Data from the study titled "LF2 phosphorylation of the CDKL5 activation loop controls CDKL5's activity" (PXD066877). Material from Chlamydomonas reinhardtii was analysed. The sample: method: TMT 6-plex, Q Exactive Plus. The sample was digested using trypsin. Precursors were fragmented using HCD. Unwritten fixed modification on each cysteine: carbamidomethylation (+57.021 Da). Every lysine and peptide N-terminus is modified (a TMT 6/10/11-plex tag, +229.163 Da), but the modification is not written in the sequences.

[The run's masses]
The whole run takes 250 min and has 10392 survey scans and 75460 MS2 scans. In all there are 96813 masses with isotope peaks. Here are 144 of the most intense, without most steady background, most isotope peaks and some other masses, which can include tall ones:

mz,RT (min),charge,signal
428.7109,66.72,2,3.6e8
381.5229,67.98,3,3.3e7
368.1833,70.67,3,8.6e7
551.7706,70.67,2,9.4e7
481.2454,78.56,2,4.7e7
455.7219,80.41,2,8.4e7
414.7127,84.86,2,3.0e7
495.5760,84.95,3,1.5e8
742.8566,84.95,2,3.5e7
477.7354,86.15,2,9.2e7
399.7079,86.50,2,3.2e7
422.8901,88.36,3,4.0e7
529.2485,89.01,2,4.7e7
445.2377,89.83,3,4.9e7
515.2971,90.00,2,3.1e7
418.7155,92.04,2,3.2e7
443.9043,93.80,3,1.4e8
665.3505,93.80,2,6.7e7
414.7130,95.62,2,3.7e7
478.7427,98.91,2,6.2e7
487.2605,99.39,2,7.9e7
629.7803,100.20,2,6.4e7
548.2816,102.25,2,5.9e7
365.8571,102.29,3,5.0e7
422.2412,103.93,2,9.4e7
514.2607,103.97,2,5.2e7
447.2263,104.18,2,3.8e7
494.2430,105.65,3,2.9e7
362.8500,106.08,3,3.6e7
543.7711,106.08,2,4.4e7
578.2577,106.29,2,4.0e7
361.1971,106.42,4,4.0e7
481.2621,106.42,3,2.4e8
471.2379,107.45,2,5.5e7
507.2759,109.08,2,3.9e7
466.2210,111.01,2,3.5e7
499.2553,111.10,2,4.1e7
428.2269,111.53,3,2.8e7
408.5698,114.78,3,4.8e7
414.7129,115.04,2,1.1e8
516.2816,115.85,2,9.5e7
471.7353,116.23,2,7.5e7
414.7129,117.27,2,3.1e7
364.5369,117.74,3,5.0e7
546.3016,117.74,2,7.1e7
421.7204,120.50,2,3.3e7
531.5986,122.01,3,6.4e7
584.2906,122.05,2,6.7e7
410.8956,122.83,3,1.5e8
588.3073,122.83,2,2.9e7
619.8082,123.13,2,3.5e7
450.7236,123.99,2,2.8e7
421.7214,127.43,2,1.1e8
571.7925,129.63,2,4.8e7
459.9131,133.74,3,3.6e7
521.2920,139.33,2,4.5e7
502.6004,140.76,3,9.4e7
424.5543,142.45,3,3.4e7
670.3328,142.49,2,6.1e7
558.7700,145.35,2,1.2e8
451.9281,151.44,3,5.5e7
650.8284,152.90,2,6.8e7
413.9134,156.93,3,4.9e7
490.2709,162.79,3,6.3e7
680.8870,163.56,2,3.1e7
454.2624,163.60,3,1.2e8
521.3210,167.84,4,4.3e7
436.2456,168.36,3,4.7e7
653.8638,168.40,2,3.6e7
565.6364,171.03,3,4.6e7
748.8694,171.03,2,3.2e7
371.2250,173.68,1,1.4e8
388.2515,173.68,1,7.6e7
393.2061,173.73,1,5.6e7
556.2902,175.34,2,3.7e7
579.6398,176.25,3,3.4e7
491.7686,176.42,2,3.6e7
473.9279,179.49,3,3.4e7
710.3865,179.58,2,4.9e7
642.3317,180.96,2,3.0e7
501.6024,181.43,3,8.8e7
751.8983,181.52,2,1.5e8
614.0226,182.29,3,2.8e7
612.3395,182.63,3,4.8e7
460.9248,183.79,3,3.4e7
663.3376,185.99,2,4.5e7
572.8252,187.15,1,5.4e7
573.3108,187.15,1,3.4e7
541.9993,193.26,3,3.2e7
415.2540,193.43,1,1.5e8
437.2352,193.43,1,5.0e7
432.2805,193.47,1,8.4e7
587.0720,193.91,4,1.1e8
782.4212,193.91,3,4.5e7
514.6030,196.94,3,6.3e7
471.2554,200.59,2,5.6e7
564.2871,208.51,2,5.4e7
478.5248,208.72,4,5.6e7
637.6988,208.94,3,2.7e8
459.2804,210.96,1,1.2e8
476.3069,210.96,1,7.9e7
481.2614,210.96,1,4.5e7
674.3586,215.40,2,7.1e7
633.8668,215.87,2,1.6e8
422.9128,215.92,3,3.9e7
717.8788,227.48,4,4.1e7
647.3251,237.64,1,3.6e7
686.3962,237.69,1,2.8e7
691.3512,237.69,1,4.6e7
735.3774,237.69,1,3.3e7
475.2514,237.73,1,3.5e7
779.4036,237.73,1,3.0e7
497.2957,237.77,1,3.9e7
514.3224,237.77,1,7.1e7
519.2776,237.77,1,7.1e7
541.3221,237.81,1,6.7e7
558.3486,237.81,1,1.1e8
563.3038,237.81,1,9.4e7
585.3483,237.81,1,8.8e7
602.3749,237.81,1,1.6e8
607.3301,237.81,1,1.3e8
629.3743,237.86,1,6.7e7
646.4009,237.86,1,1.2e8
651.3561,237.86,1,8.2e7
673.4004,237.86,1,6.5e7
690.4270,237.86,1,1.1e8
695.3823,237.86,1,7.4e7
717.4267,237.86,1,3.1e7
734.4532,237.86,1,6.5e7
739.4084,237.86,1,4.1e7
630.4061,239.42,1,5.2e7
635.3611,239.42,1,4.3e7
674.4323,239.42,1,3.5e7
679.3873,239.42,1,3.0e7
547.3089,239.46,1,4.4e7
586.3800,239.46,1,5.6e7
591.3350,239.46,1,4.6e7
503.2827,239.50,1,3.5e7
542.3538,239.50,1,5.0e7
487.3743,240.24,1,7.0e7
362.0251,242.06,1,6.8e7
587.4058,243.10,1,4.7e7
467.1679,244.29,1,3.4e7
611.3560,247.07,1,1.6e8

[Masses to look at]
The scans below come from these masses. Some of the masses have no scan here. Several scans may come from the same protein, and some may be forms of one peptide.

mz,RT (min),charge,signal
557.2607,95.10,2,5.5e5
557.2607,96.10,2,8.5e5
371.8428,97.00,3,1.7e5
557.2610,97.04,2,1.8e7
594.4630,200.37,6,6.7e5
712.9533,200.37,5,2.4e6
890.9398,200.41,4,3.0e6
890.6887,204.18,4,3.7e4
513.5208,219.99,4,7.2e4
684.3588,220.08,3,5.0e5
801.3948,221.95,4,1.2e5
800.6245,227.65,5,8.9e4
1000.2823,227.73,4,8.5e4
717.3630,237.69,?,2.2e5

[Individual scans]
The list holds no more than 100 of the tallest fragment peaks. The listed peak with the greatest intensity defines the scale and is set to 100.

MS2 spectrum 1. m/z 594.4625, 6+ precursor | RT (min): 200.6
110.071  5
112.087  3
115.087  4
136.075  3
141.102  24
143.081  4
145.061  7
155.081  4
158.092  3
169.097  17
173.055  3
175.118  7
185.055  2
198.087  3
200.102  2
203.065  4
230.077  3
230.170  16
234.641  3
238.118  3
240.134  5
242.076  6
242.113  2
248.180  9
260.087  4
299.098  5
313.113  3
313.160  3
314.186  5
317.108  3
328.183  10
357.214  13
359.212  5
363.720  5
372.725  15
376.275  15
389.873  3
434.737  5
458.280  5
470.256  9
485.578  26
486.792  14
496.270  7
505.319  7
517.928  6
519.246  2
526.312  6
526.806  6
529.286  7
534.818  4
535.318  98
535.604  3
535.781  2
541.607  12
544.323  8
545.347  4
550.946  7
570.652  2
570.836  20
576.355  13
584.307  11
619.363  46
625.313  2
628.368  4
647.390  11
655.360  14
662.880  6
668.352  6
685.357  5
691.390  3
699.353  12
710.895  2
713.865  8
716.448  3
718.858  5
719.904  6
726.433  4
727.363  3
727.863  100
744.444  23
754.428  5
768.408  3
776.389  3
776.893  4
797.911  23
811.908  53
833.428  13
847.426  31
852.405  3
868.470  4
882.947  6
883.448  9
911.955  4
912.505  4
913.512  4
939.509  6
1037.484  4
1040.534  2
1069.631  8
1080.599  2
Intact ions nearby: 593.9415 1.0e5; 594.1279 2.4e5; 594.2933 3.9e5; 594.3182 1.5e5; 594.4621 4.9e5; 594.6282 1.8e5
Leading candidate: EHEYLRPGGEGPAAAGSDGGSPAPGS[Phospho]LKNSR with an M+2 precursor
Probability: 0.55
Other candidates: EHEYLRPGGEGPAAAGSDGGSPAPGSLKNS[Phospho]R with an M+2 precursor, probability 0.45
The site of the modification is ambiguous.
Annotation, taking the likeliest candidate:
y1	175.12
y7(2+)	535.78
y8(2+)	584.31
y8(3+)	389.87
y10(2+)	668.35
b1	359.21
b2	496.27
b3	625.31
b3(2+)	313.16
b6(2+)	529.29
b10(2+)	699.35
b11(2+)	727.86
b11(3+)	485.58
b12(2+)	776.39
b12(3+)	517.93
b13(2+)	811.91
b13(3+)	541.61
b14(2+)	847.43
b15(2+)	882.95
y1-NH3	158.09
y6-H3PO4(2+)	458.28
y7-H3PO4(2+)	486.79
y8-H3PO4	1069.63
y8-H3PO4(2+)	535.32
y9-H3PO4(2+)	570.84
y10-H3PO4(2+)	619.36
y11-H3PO4(2+)	662.88
y12-H3PO4(2+)	691.39
y13-H3PO4(2+)	719.90
b5-H2O	883.45
b6-NH3	1040.53
b11-H2O(2+)	718.86
internal-AA-CO	115.09
internal-PA-CO	141.10
internal-AA	143.08
internal-GS	145.06
internal-PG	155.08
internal-PA	169.10
internal-DG	173.06
internal-SD-H2O	185.06
internal-AAG	200.10
internal-SD	203.07
internal-DGG	230.08
internal-PAA	240.13
internal-GSD-H2O	242.08
internal-GSP	242.11
internal-GSD	260.09
internal-GSDG	317.11
imm H	110.07
imm R-NH3	112.09
imm Y	136.08
intact tag	230.17
b12(2+) M+1	776.89

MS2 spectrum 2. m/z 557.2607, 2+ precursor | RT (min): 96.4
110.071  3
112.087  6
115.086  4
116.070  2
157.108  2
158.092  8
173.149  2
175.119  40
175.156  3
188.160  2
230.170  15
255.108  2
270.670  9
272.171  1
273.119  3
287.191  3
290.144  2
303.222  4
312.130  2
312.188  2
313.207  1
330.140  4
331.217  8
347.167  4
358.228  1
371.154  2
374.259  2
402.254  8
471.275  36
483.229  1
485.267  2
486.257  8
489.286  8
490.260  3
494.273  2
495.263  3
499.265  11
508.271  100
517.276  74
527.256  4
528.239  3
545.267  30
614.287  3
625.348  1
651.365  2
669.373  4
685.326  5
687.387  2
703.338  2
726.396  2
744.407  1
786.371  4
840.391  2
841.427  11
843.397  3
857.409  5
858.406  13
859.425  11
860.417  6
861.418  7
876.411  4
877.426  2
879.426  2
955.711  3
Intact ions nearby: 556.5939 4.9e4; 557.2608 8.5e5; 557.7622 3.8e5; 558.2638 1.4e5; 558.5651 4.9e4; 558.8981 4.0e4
Leading candidate: TAS[Phospho]PTGDR
Probability: 0.99
Other candidates: nothing close
Annotation:
y1	175.12
y2	290.14
y3	347.17
y5	545.27
b1	331.22
b2	402.25
y1-H2O	157.11
y1-NH3	158.09
y2-NH3	273.12
y3-NH3	330.14
y5-H2O	527.26
y5-NH3	528.24
y6-H3PO4	614.29
y7-H3PO4	685.33
b3-H3PO4	471.28
b5-H3PO4	669.37
b6-H3PO4	726.40
b7-H3PO4	841.43
a1	303.22
a2	374.26
p-H3PO4(2+)	508.27
internal-PTGD	371.15
imm R-NH3	112.09
intact tag	230.17

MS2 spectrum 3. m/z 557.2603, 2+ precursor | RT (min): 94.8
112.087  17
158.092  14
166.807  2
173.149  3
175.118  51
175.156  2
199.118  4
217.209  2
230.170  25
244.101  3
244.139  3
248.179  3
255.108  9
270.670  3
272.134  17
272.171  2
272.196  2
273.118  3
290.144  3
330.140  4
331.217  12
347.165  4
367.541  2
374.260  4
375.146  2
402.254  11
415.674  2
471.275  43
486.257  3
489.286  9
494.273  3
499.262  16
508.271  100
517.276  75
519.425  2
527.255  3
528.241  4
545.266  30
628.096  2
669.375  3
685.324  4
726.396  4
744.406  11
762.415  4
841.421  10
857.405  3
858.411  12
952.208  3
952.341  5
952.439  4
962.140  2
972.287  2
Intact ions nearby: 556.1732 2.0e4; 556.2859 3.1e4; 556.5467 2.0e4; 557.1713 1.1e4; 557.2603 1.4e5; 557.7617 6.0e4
The same precursor as scan 2, but 2 min earlier. The peaks in common include scan 2's b1, b2, y1, y2, y3 and y5.
Leading candidate: TAS[Phospho]PTGDR
Probability: 0.99
Other candidates: nothing close
Annotation:
y1	175.12
y2	290.14
y3	347.17
y5	545.27
b1	331.22
b2	402.25
y1-NH3	158.09
y2-H2O	272.13
y2-NH3	273.12
y3-NH3	330.14
y5-H2O	527.26
y5-NH3	528.24
y7-H3PO4	685.32
b3-H3PO4	471.28
b5-H3PO4	669.38
b6-H3PO4	726.40
b7-H3PO4	841.42
a2	374.26
p-H3PO4(2+)	508.27
imm R-NH3	112.09
intact tag	230.17

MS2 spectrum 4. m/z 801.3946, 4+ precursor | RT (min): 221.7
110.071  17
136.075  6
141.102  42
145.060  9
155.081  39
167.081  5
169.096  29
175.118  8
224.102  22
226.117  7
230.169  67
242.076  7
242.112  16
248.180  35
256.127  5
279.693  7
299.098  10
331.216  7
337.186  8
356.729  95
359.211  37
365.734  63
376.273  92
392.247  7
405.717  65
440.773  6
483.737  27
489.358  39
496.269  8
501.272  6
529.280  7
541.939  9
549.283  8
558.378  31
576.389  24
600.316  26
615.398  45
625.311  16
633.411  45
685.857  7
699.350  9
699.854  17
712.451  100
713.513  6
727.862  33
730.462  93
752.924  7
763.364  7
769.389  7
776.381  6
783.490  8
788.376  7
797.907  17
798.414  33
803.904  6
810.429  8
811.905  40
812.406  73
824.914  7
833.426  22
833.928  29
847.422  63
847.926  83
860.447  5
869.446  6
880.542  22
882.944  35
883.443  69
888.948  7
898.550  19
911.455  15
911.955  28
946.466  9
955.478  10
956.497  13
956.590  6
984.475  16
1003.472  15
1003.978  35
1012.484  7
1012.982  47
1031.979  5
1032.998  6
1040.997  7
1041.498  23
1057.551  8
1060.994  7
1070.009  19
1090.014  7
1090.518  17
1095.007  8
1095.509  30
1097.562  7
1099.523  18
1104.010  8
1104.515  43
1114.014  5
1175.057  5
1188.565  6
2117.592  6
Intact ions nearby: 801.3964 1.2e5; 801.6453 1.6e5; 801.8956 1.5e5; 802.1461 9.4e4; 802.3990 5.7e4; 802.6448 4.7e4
Leading candidate: EHEYLRPGGEGPAAAGSDGGS[Phospho]PAPGSLK
Probability: 0.45
Other candidates: EHEYLRPGGEGPAAAGSDGGSPAPGS[Phospho]LK, probability 0.45; EHEYLRPGGEGPAAAGS[Phospho]DGGSPAPGSLK, probability 0.05
The site of the modification is ambiguous.
Annotation, taking the likeliest candidate:
y1	376.27
y2	489.36
y3	576.39
y4	633.41
y5	730.46
y5(2+)	365.73
y7	898.55
b1	359.21
b2	496.27
b3	625.31
b4	788.38
b6	1057.55
b6(2+)	529.28
b10(2+)	699.35
b11(2+)	727.86
b12(2+)	776.38
b13(2+)	811.91
b14(2+)	847.42
b15(2+)	882.94
b16(2+)	911.46
b18(2+)	1012.48
b19(2+)	1041.00
y3-H2O	558.38
y3-H2O(2+)	279.69
y4-H2O	615.40
y5-H2O	712.45
y5-H2O(2+)	356.73
y6-H2O	783.49
y6-H2O(2+)	392.25
y7-H2O	880.54
y7-H2O(2+)	440.77
b5-H2O	883.44
b18-H2O(2+)	1003.47
b18-NH3(2+)	1003.98
b19-H2O(2+)	1031.98
b20-NH3(2+)	1060.99
b21-H3PO4(2+)	1104.01
a1	331.22
internal-PA-CO	141.10
internal-GS	145.06
internal-PG	155.08
internal-PA	169.10
internal-PGS-H2O	224.10
internal-GPA	226.12
internal-PGS	242.11
imm H	110.07
imm Y	136.08
intact tag	230.17
b13(2+) M+1	812.41
b14(2+) M+1	847.93
b16(2+) M+1	911.96

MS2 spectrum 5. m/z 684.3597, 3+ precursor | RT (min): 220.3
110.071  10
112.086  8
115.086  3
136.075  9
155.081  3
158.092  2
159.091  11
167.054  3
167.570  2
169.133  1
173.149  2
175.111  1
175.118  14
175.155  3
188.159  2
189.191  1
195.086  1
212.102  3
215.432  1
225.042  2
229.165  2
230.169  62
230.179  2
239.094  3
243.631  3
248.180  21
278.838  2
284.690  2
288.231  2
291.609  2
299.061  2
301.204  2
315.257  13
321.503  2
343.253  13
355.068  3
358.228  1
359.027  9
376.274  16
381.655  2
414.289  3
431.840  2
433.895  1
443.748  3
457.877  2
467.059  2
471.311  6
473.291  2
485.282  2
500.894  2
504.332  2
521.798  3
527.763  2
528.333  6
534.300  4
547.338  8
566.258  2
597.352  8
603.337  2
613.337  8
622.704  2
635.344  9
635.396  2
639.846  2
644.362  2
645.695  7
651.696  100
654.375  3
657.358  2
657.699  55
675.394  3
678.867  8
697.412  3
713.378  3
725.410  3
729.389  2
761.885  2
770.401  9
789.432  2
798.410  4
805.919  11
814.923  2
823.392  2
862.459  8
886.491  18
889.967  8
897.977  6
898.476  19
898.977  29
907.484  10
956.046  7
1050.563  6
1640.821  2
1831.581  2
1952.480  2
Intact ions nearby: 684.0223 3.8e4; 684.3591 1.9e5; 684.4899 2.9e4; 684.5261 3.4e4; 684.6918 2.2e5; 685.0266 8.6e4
Leading candidate: LANS[Phospho]GAWRPNQGNK
Probability: 0.99
Other candidates: nothing close
Annotation:
y1	376.27
y3	547.34
y4	675.39
y5	789.43
y6	886.49
y6(2+)	443.75
y7(2+)	521.80
y10(2+)	678.87
b1	343.25
b2	414.29
b3	528.33
b6	823.39
y2-NH3	473.29
y11-H3PO4(2+)	713.38
y12-H3PO4(2+)	770.40
y13-H3PO4(2+)	805.92
b4-H3PO4	597.35
b5-H3PO4	654.38
b6-H3PO4	725.41
b8-H3PO4(2+)	534.30
b10-H3PO4(2+)	639.85
a1	315.26
p-H3PO4(3+)	651.70
imm R-NH3	112.09
imm W	159.09
intact tag	230.17

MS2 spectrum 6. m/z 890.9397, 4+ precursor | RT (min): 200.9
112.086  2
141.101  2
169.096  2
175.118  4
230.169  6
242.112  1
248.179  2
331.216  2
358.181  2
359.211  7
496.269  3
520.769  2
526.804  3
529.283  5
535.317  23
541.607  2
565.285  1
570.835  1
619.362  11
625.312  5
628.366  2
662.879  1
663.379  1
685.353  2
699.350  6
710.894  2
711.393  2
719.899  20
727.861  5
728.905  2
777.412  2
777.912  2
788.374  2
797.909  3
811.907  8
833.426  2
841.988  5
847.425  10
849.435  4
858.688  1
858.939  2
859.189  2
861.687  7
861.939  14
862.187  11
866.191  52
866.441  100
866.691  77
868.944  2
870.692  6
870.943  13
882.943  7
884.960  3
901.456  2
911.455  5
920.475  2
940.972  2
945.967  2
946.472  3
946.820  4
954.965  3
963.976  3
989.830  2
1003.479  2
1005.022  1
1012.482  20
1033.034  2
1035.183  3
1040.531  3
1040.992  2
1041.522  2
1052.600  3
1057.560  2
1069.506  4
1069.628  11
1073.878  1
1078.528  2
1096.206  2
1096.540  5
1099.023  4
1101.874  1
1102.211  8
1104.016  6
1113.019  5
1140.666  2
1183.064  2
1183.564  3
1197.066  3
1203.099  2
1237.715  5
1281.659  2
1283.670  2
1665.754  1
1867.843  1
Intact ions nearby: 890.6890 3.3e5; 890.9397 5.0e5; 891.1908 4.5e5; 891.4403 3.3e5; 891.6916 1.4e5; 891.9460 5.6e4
Leading candidate: EHEYLRPGGEGPAAAGSDGGSPAPGSLKNS[Phospho]R with an M+1 precursor
Probability: 0.80
Other candidates: EHEYLRPGGEGPAAAGSDGGSPAPGS[Phospho]LKNSR with an M+1 precursor, probability 0.20
The site of the modification is ambiguous.
Annotation, taking the likeliest candidate:
y1	175.12
b1	359.21
b2	496.27
b3	625.31
b4	788.37
b5	901.46
b6	1057.56
b6(2+)	529.28
b10(2+)	699.35
b11(2+)	727.86
b13(2+)	811.91
b13(3+)	541.61
b14(2+)	847.43
b14(3+)	565.29
b15(2+)	882.94
b16(2+)	911.46
b17(2+)	954.97
b18(2+)	1012.48
b19(2+)	1040.99
b20(2+)	1069.51
b21(2+)	1113.02
b23(2+)	1197.07
y3-H3PO4	358.18
y8-H3PO4	1069.63
y8-H3PO4(2+)	535.32
y9-H3PO4	1140.67
y9-H3PO4(2+)	570.84
y10-H3PO4	1237.72
y10-H3PO4(2+)	619.36
y11-H3PO4(2+)	662.88
y13-H3PO4(2+)	719.90
y14-H3PO4(2+)	777.41
y16-H3PO4(2+)	849.44
y17-H3PO4(2+)	884.96
y18-H3PO4(2+)	920.48
y21-H3PO4(2+)	1033.03
y25-H3PO4(2+)	1203.10
b6-NH3	1040.53
b6-NH3(2+)	520.77
b17-H2O(2+)	945.97
b18-H2O(2+)	1003.48
b21-H2O(2+)	1104.02
a1	331.22
p-H3PO4(4+)	866.19
internal-PA-CO	141.10
internal-PA	169.10
internal-GSP	242.11
imm R-NH3	112.09
intact tag	230.17
y11-H3PO4(2+) M+1	663.38
y14-H3PO4(2+) M+1	777.91
p-H3PO4(4+) M+1	866.44
p-H3PO4(4+) M+2	866.69
b17-H2O(2+) M+1	946.47

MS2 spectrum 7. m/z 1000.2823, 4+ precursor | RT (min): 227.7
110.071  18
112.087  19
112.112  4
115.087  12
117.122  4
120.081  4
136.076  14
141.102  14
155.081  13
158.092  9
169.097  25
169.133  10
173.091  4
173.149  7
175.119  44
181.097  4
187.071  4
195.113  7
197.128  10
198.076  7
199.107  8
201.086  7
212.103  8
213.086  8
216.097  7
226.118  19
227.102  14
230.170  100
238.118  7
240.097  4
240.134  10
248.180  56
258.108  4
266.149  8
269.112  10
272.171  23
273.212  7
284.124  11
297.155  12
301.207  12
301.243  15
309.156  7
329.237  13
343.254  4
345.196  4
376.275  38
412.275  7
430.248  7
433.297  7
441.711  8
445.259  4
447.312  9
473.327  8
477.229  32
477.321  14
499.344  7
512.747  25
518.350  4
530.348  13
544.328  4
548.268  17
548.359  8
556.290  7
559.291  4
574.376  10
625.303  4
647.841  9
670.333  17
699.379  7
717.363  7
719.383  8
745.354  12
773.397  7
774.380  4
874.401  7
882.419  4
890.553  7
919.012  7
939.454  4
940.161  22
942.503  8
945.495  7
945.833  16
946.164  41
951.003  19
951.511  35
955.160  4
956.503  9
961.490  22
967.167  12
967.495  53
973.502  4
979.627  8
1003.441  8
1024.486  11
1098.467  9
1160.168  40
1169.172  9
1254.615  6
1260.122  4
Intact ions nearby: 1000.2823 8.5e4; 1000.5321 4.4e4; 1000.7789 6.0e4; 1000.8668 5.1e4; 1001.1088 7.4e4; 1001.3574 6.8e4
Leading candidate: DPNNPDAAAATAATAPGAGAADAGPAFKPAS[Phospho]LKPR
Probability: 0.85
Other candidates: nothing close
Annotation:
y1	175.12
y2	272.17
b1	345.20
b3	556.29
b4	670.33
b6	882.42
b8	1024.49
y1-NH3	158.09
y7-H3PO4	979.63
y13-H3PO4(2+)	890.55
y20-H3PO4(2+)	1160.17
imm R-NH3	112.09
imm F	120.08
intact tag	230.17

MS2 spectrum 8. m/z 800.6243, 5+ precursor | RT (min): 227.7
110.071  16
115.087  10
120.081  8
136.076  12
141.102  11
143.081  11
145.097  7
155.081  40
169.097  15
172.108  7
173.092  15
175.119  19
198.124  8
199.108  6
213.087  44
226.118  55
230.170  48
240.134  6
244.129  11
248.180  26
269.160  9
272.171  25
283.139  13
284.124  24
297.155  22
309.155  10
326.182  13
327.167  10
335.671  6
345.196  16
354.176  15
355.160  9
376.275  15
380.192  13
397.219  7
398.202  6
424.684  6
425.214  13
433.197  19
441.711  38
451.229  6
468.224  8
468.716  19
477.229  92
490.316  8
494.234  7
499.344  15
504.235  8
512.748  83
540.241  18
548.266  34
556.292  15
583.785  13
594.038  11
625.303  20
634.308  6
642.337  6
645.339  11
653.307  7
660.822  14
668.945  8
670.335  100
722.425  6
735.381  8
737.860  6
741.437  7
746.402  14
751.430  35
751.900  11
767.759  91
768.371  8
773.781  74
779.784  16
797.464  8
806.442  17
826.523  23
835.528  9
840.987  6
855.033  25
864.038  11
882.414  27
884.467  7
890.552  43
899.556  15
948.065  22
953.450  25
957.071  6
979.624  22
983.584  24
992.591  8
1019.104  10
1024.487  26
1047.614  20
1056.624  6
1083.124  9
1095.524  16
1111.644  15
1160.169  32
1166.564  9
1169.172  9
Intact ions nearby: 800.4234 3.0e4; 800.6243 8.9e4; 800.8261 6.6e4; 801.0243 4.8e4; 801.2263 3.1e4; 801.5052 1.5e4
Leading candidate: DPNNPDAAAATAATAPGAGAADAGPAFKPAS[Phospho]LKPR with an M+1 precursor
Probability: 0.99
Other candidates: nothing close
Annotation:
y1	175.12
y2	272.17
y20(3+)	806.44
b1	345.20
b3	556.29
b4	670.34
b6	882.41
b7	953.45
b8	1024.49
b9	1095.52
b10	1166.56
y7-H3PO4	979.62
y7-H3PO4(2+)	490.32
y8-H3PO4(2+)	668.95
y11-H3PO4(2+)	826.52
y12-H3PO4(2+)	855.03
y13-H3PO4(2+)	890.55
y14-H3PO4(2+)	948.07
y15-H3PO4(2+)	983.58
y16-H3PO4(2+)	1019.10
y17-H3PO4(2+)	1047.61
y18-H3PO4(2+)	1083.12
y19-H3PO4(2+)	1111.64
y20-H3PO4(2+)	1160.17
b4-NH3	653.31
a4	642.34
internal-APG	226.12
internal-AAT	244.13
internal-PGAG	283.14
internal-PDA	284.12
internal-APGA	297.16
internal-TAPG	327.17
internal-PGAGA	354.18
internal-PDAA	355.16
internal-PGAGAA	425.21
imm F	120.08
intact tag	230.17

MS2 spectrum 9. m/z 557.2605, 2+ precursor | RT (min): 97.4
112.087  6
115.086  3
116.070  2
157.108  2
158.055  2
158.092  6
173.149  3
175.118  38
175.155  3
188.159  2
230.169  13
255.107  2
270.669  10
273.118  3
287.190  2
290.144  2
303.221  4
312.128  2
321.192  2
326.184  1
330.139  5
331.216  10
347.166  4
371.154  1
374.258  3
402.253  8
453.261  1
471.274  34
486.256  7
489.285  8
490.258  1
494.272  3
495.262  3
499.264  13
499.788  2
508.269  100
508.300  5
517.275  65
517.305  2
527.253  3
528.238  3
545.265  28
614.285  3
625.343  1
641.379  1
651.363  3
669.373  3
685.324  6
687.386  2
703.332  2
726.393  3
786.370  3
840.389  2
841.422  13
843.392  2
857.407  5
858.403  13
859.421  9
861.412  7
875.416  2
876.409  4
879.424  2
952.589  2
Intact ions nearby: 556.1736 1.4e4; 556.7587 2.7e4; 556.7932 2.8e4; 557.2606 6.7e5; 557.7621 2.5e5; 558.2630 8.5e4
The same precursor as scan 3, but 3 min later. Recurring here: that scan's b1, b2, y1, y2, y3 and y5.
Leading candidate: TAS[Phospho]PTGDR
Probability: 0.99
Other candidates: nothing close
Annotation:
y1	175.12
y2	290.14
y3	347.17
y5	545.27
b1	331.22
b2	402.25
y1-H2O	157.11
y1-NH3	158.09
y2-NH3	273.12
y3-NH3	330.14
y5-H2O	527.25
y5-NH3	528.24
y6-H3PO4	614.29
y7-H3PO4	685.32
b3-H3PO4	471.27
b5-H3PO4	669.37
b6-H3PO4	726.39
b7-H3PO4	841.42
a1	303.22
a2	374.26
p-H3PO4(2+)	508.27
internal-PTGD	371.15
imm R-NH3	112.09
intact tag	230.17

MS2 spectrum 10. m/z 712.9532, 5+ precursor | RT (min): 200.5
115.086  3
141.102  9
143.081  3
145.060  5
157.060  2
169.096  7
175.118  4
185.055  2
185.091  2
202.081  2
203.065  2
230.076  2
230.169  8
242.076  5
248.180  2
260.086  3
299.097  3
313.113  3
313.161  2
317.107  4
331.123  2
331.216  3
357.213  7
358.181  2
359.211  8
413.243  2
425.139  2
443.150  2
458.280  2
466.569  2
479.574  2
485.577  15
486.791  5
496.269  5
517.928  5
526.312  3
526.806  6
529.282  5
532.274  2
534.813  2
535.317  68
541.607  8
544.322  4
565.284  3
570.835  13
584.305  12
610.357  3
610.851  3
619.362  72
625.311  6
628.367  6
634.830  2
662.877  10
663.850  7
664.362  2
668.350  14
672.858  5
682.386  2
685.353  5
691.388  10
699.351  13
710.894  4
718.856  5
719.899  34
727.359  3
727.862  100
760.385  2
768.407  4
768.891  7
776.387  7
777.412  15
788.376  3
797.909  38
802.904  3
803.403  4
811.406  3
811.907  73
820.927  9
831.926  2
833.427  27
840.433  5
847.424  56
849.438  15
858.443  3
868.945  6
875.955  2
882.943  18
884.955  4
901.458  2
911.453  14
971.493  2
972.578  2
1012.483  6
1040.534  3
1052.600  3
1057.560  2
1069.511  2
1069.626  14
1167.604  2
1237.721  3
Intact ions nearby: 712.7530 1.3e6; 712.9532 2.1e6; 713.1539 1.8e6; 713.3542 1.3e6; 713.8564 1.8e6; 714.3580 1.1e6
Leading candidate: EHEYLRPGGEGPAAAGSDGGSPAPGSLKNS[Phospho]R with an M+1 precursor
Probability: 0.70
Other candidates: EHEYLRPGGEGPAAAGSDGGSPAPGS[Phospho]LKNSR with an M+1 precursor, probability 0.30
The site of the modification is ambiguous.
Annotation, taking the likeliest candidate:
y1	175.12
y8	1167.60
y8(2+)	584.31
y10(2+)	668.35
y13(2+)	768.89
b1	359.21
b2	496.27
b3	625.31
b3(2+)	313.16
b4	788.38
b5	901.46
b6	1057.56
b6(2+)	529.28
b9(2+)	634.83
b10(2+)	699.35
b10(3+)	466.57
b11(2+)	727.86
b11(3+)	485.58
b12(2+)	776.39
b12(3+)	517.93
b13(2+)	811.91
b13(3+)	541.61
b14(2+)	847.42
b14(3+)	565.28
b15(2+)	882.94
b16(2+)	911.45
b18(2+)	1012.48
b20(2+)	1069.51
y3-H3PO4	358.18
y6-H3PO4(2+)	458.28
y7-H3PO4	972.58
y7-H3PO4(2+)	486.79
y8-H3PO4	1069.63
y8-H3PO4(2+)	535.32
y9-H3PO4(2+)	570.84
y10-H3PO4	1237.72
y10-H3PO4(2+)	619.36
y11-H3PO4(2+)	662.88
y12-H3PO4(2+)	691.39
y13-H3PO4(2+)	719.90
y14-H3PO4(2+)	777.41
y15-H3PO4(2+)	820.93
y16-H3PO4(2+)	849.44
y17-H3PO4(2+)	884.96
b6-NH3	1040.53
b11-H2O(2+)	718.86
b13-H2O(2+)	802.90
a1	331.22
internal-AA-CO	115.09
internal-PA-CO	141.10
internal-AA	143.08
internal-GS	145.06
internal-PA	169.10
internal-SD-H2O	185.06
internal-SP	185.09
internal-GGS	202.08
internal-SD	203.07
internal-DGG	230.08
internal-GSD-H2O	242.08
internal-GSD	260.09
internal-GSDG	317.11
internal-AGSD	331.12
intact tag	230.17
b13-H2O(2+) M+1	803.40

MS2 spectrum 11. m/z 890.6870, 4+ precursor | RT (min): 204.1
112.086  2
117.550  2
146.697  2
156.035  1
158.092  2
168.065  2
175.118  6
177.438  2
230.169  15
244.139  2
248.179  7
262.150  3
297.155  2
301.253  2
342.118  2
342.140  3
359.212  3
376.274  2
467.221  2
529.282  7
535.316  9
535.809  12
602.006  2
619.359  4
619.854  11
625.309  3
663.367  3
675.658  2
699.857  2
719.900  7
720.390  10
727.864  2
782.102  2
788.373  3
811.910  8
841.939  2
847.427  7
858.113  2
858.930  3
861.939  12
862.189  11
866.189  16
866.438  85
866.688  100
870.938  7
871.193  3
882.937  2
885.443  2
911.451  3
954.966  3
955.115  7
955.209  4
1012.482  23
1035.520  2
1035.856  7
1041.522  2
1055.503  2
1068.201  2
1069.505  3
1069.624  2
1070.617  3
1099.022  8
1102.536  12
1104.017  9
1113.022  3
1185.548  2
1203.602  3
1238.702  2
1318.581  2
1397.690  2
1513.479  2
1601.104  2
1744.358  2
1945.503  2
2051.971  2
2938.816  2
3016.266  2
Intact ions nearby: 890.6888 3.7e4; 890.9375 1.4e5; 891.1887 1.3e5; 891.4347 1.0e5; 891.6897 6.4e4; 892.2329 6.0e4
Leading candidate: EHEYLRPGGEGPAAAGSDGGSPAPGSLKNS[Phospho]R
Probability: 0.55
Other candidates: EHEYLRPGGEGPAAAGSDGGSPAPGS[Phospho]LKNSR, probability 0.40
The site of the modification is ambiguous.
Annotation, taking the likeliest candidate:
y1	175.12
y2	342.12
b1	359.21
b3	625.31
b4	788.37
b6(2+)	529.28
b10	1397.69
b11(2+)	727.86
b13(2+)	811.91
b14(2+)	847.43
b15(2+)	882.94
b16(2+)	911.45
b17(2+)	954.97
b18(2+)	1012.48
b20(2+)	1069.51
b21(2+)	1113.02
b28(3+)	1035.52
y1-NH3	158.09
y2-H3PO4	244.14
y8-H3PO4	1069.62
y8-H3PO4(2+)	535.32
y10-H3PO4(2+)	619.36
y13-H3PO4(2+)	719.90
b21-H2O(2+)	1104.02
p-H3PO4(4+)	866.19
internal-GPAA	297.16
imm R-NH3	112.09
intact tag	230.17
b28(3+) M+1	1035.86

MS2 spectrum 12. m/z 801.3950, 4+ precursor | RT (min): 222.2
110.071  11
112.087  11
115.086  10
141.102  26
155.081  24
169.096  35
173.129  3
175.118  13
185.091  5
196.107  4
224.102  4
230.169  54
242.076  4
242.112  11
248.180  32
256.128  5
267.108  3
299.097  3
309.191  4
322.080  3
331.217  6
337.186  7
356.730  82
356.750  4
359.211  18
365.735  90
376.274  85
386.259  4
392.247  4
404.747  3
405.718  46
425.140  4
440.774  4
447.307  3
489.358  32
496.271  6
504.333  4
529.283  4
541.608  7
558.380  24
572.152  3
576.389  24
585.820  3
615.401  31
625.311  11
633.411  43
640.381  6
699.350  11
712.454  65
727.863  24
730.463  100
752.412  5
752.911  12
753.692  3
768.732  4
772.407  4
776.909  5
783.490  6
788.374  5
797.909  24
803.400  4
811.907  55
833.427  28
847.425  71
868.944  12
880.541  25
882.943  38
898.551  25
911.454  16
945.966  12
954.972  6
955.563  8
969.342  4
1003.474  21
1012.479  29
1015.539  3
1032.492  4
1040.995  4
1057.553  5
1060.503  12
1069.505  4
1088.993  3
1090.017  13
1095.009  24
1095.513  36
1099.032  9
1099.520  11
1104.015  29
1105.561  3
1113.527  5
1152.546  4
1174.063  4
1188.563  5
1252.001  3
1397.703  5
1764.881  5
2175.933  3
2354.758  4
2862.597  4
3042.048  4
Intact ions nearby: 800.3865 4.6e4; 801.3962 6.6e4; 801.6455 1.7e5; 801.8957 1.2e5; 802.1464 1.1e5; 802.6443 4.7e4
Leading candidate: EHEYLRPGGEGPAAAGSDGGS[Phospho]PAPGSLK
Probability: 0.95
Other candidates: nothing close
Annotation:
y1	376.27
y2	489.36
y3	576.39
y4	633.41
y5	730.46
y5(2+)	365.74
y7	898.55
b1	359.21
b2	496.27
b3	625.31
b4	788.37
b6	1057.55
b6(2+)	529.28
b10	1397.70
b10(2+)	699.35
b11(2+)	727.86
b13(2+)	811.91
b13(3+)	541.61
b14(2+)	847.43
b15	1764.88
b15(2+)	882.94
b16(2+)	911.45
b17(2+)	954.97
b18(2+)	1012.48
b19(2+)	1041.00
b20(2+)	1069.51
y3-H2O	558.38
y4-H2O	615.40
y5-H2O	712.45
y5-H2O(2+)	356.73
y6-H2O	783.49
y6-H2O(2+)	392.25
y7-H2O	880.54
y7-H2O(2+)	440.77
b13-NH3(2+)	803.40
b17-H2O(2+)	945.97
b18-H2O(2+)	1003.47
b20-H2O(2+)	1060.50
b21-H3PO4(2+)	1104.02
b22-H3PO4(2+)	1152.55
a1	331.22
internal-PA-CO	141.10
internal-PG	155.08
internal-PA	169.10
internal-PGS-H2O	224.10
internal-PGS	242.11
internal-HE	267.11
internal-GS[Phospho]P	322.08
imm H	110.07
imm R-NH3	112.09
intact tag	230.17

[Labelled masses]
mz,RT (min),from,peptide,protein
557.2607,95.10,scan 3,TAS[Phospho]PTGDR,Cilia-and flagella-associated protein 96 (A8J2Y0)
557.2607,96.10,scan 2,TAS[Phospho]PTGDR,Cilia-and flagella-associated protein 96 (A8J2Y0)
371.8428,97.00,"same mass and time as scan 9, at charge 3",TAS[Phospho]PTGDR,Cilia-and flagella-associated protein 96 (A8J2Y0)
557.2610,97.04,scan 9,TAS[Phospho]PTGDR,Cilia-and flagella-associated protein 96 (A8J2Y0)
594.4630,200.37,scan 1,EHEYLRPGGEGPAAAGSDGGSPAPGS[Phospho]LKNSR with an M+2 precursor (site uncertain),Cilia-and flagella-associated protein 96 (A8J2Y0)
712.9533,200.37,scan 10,EHEYLRPGGEGPAAAGSDGGSPAPGSLKNS[Phospho]R with an M+1 precursor (site uncertain),Cilia-and flagella-associated protein 96 (A8J2Y0)
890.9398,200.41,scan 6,EHEYLRPGGEGPAAAGSDGGSPAPGSLKNS[Phospho]R with an M+1 precursor (site uncertain),Cilia-and flagella-associated protein 96 (A8J2Y0)
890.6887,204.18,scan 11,EHEYLRPGGEGPAAAGSDGGSPAPGSLKNS[Phospho]R (site uncertain),Cilia-and flagella-associated protein 96 (A8J2Y0)
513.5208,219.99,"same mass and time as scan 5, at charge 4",LANS[Phospho]GAWRPNQGNK,Cilia-and flagella-associated protein 96 (A8J2Y0)
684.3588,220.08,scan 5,LANS[Phospho]GAWRPNQGNK,Cilia-and flagella-associated protein 96 (A8J2Y0)
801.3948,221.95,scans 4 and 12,EHEYLRPGGEGPAAAGSDGGS[Phospho]PAPGSLK,Cilia-and flagella-associated protein 96 (A8J2Y0)
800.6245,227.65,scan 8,DPNNPDAAAATAATAPGAGAADAGPAFKPAS[Phospho]LKPR with an M+1 precursor,Cilia-and flagella-associated protein 96 (A8J2Y0)
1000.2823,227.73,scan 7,DPNNPDAAAATAATAPGAGAADAGPAFKPAS[Phospho]LKPR,Cilia-and flagella-associated protein 96 (A8J2Y0)
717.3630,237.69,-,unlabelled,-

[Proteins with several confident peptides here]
- Scans 1, 2, 3, 4, 5, 6, 7, 8, 9, 10, 11 and 12: 5 peptides of Cilia-and flagella-associated protein 96 (CHLRE_03g146127v5, A8J2Y0). These scans cover residues 10-48, 254-288 and 319-332 of its 345 residues.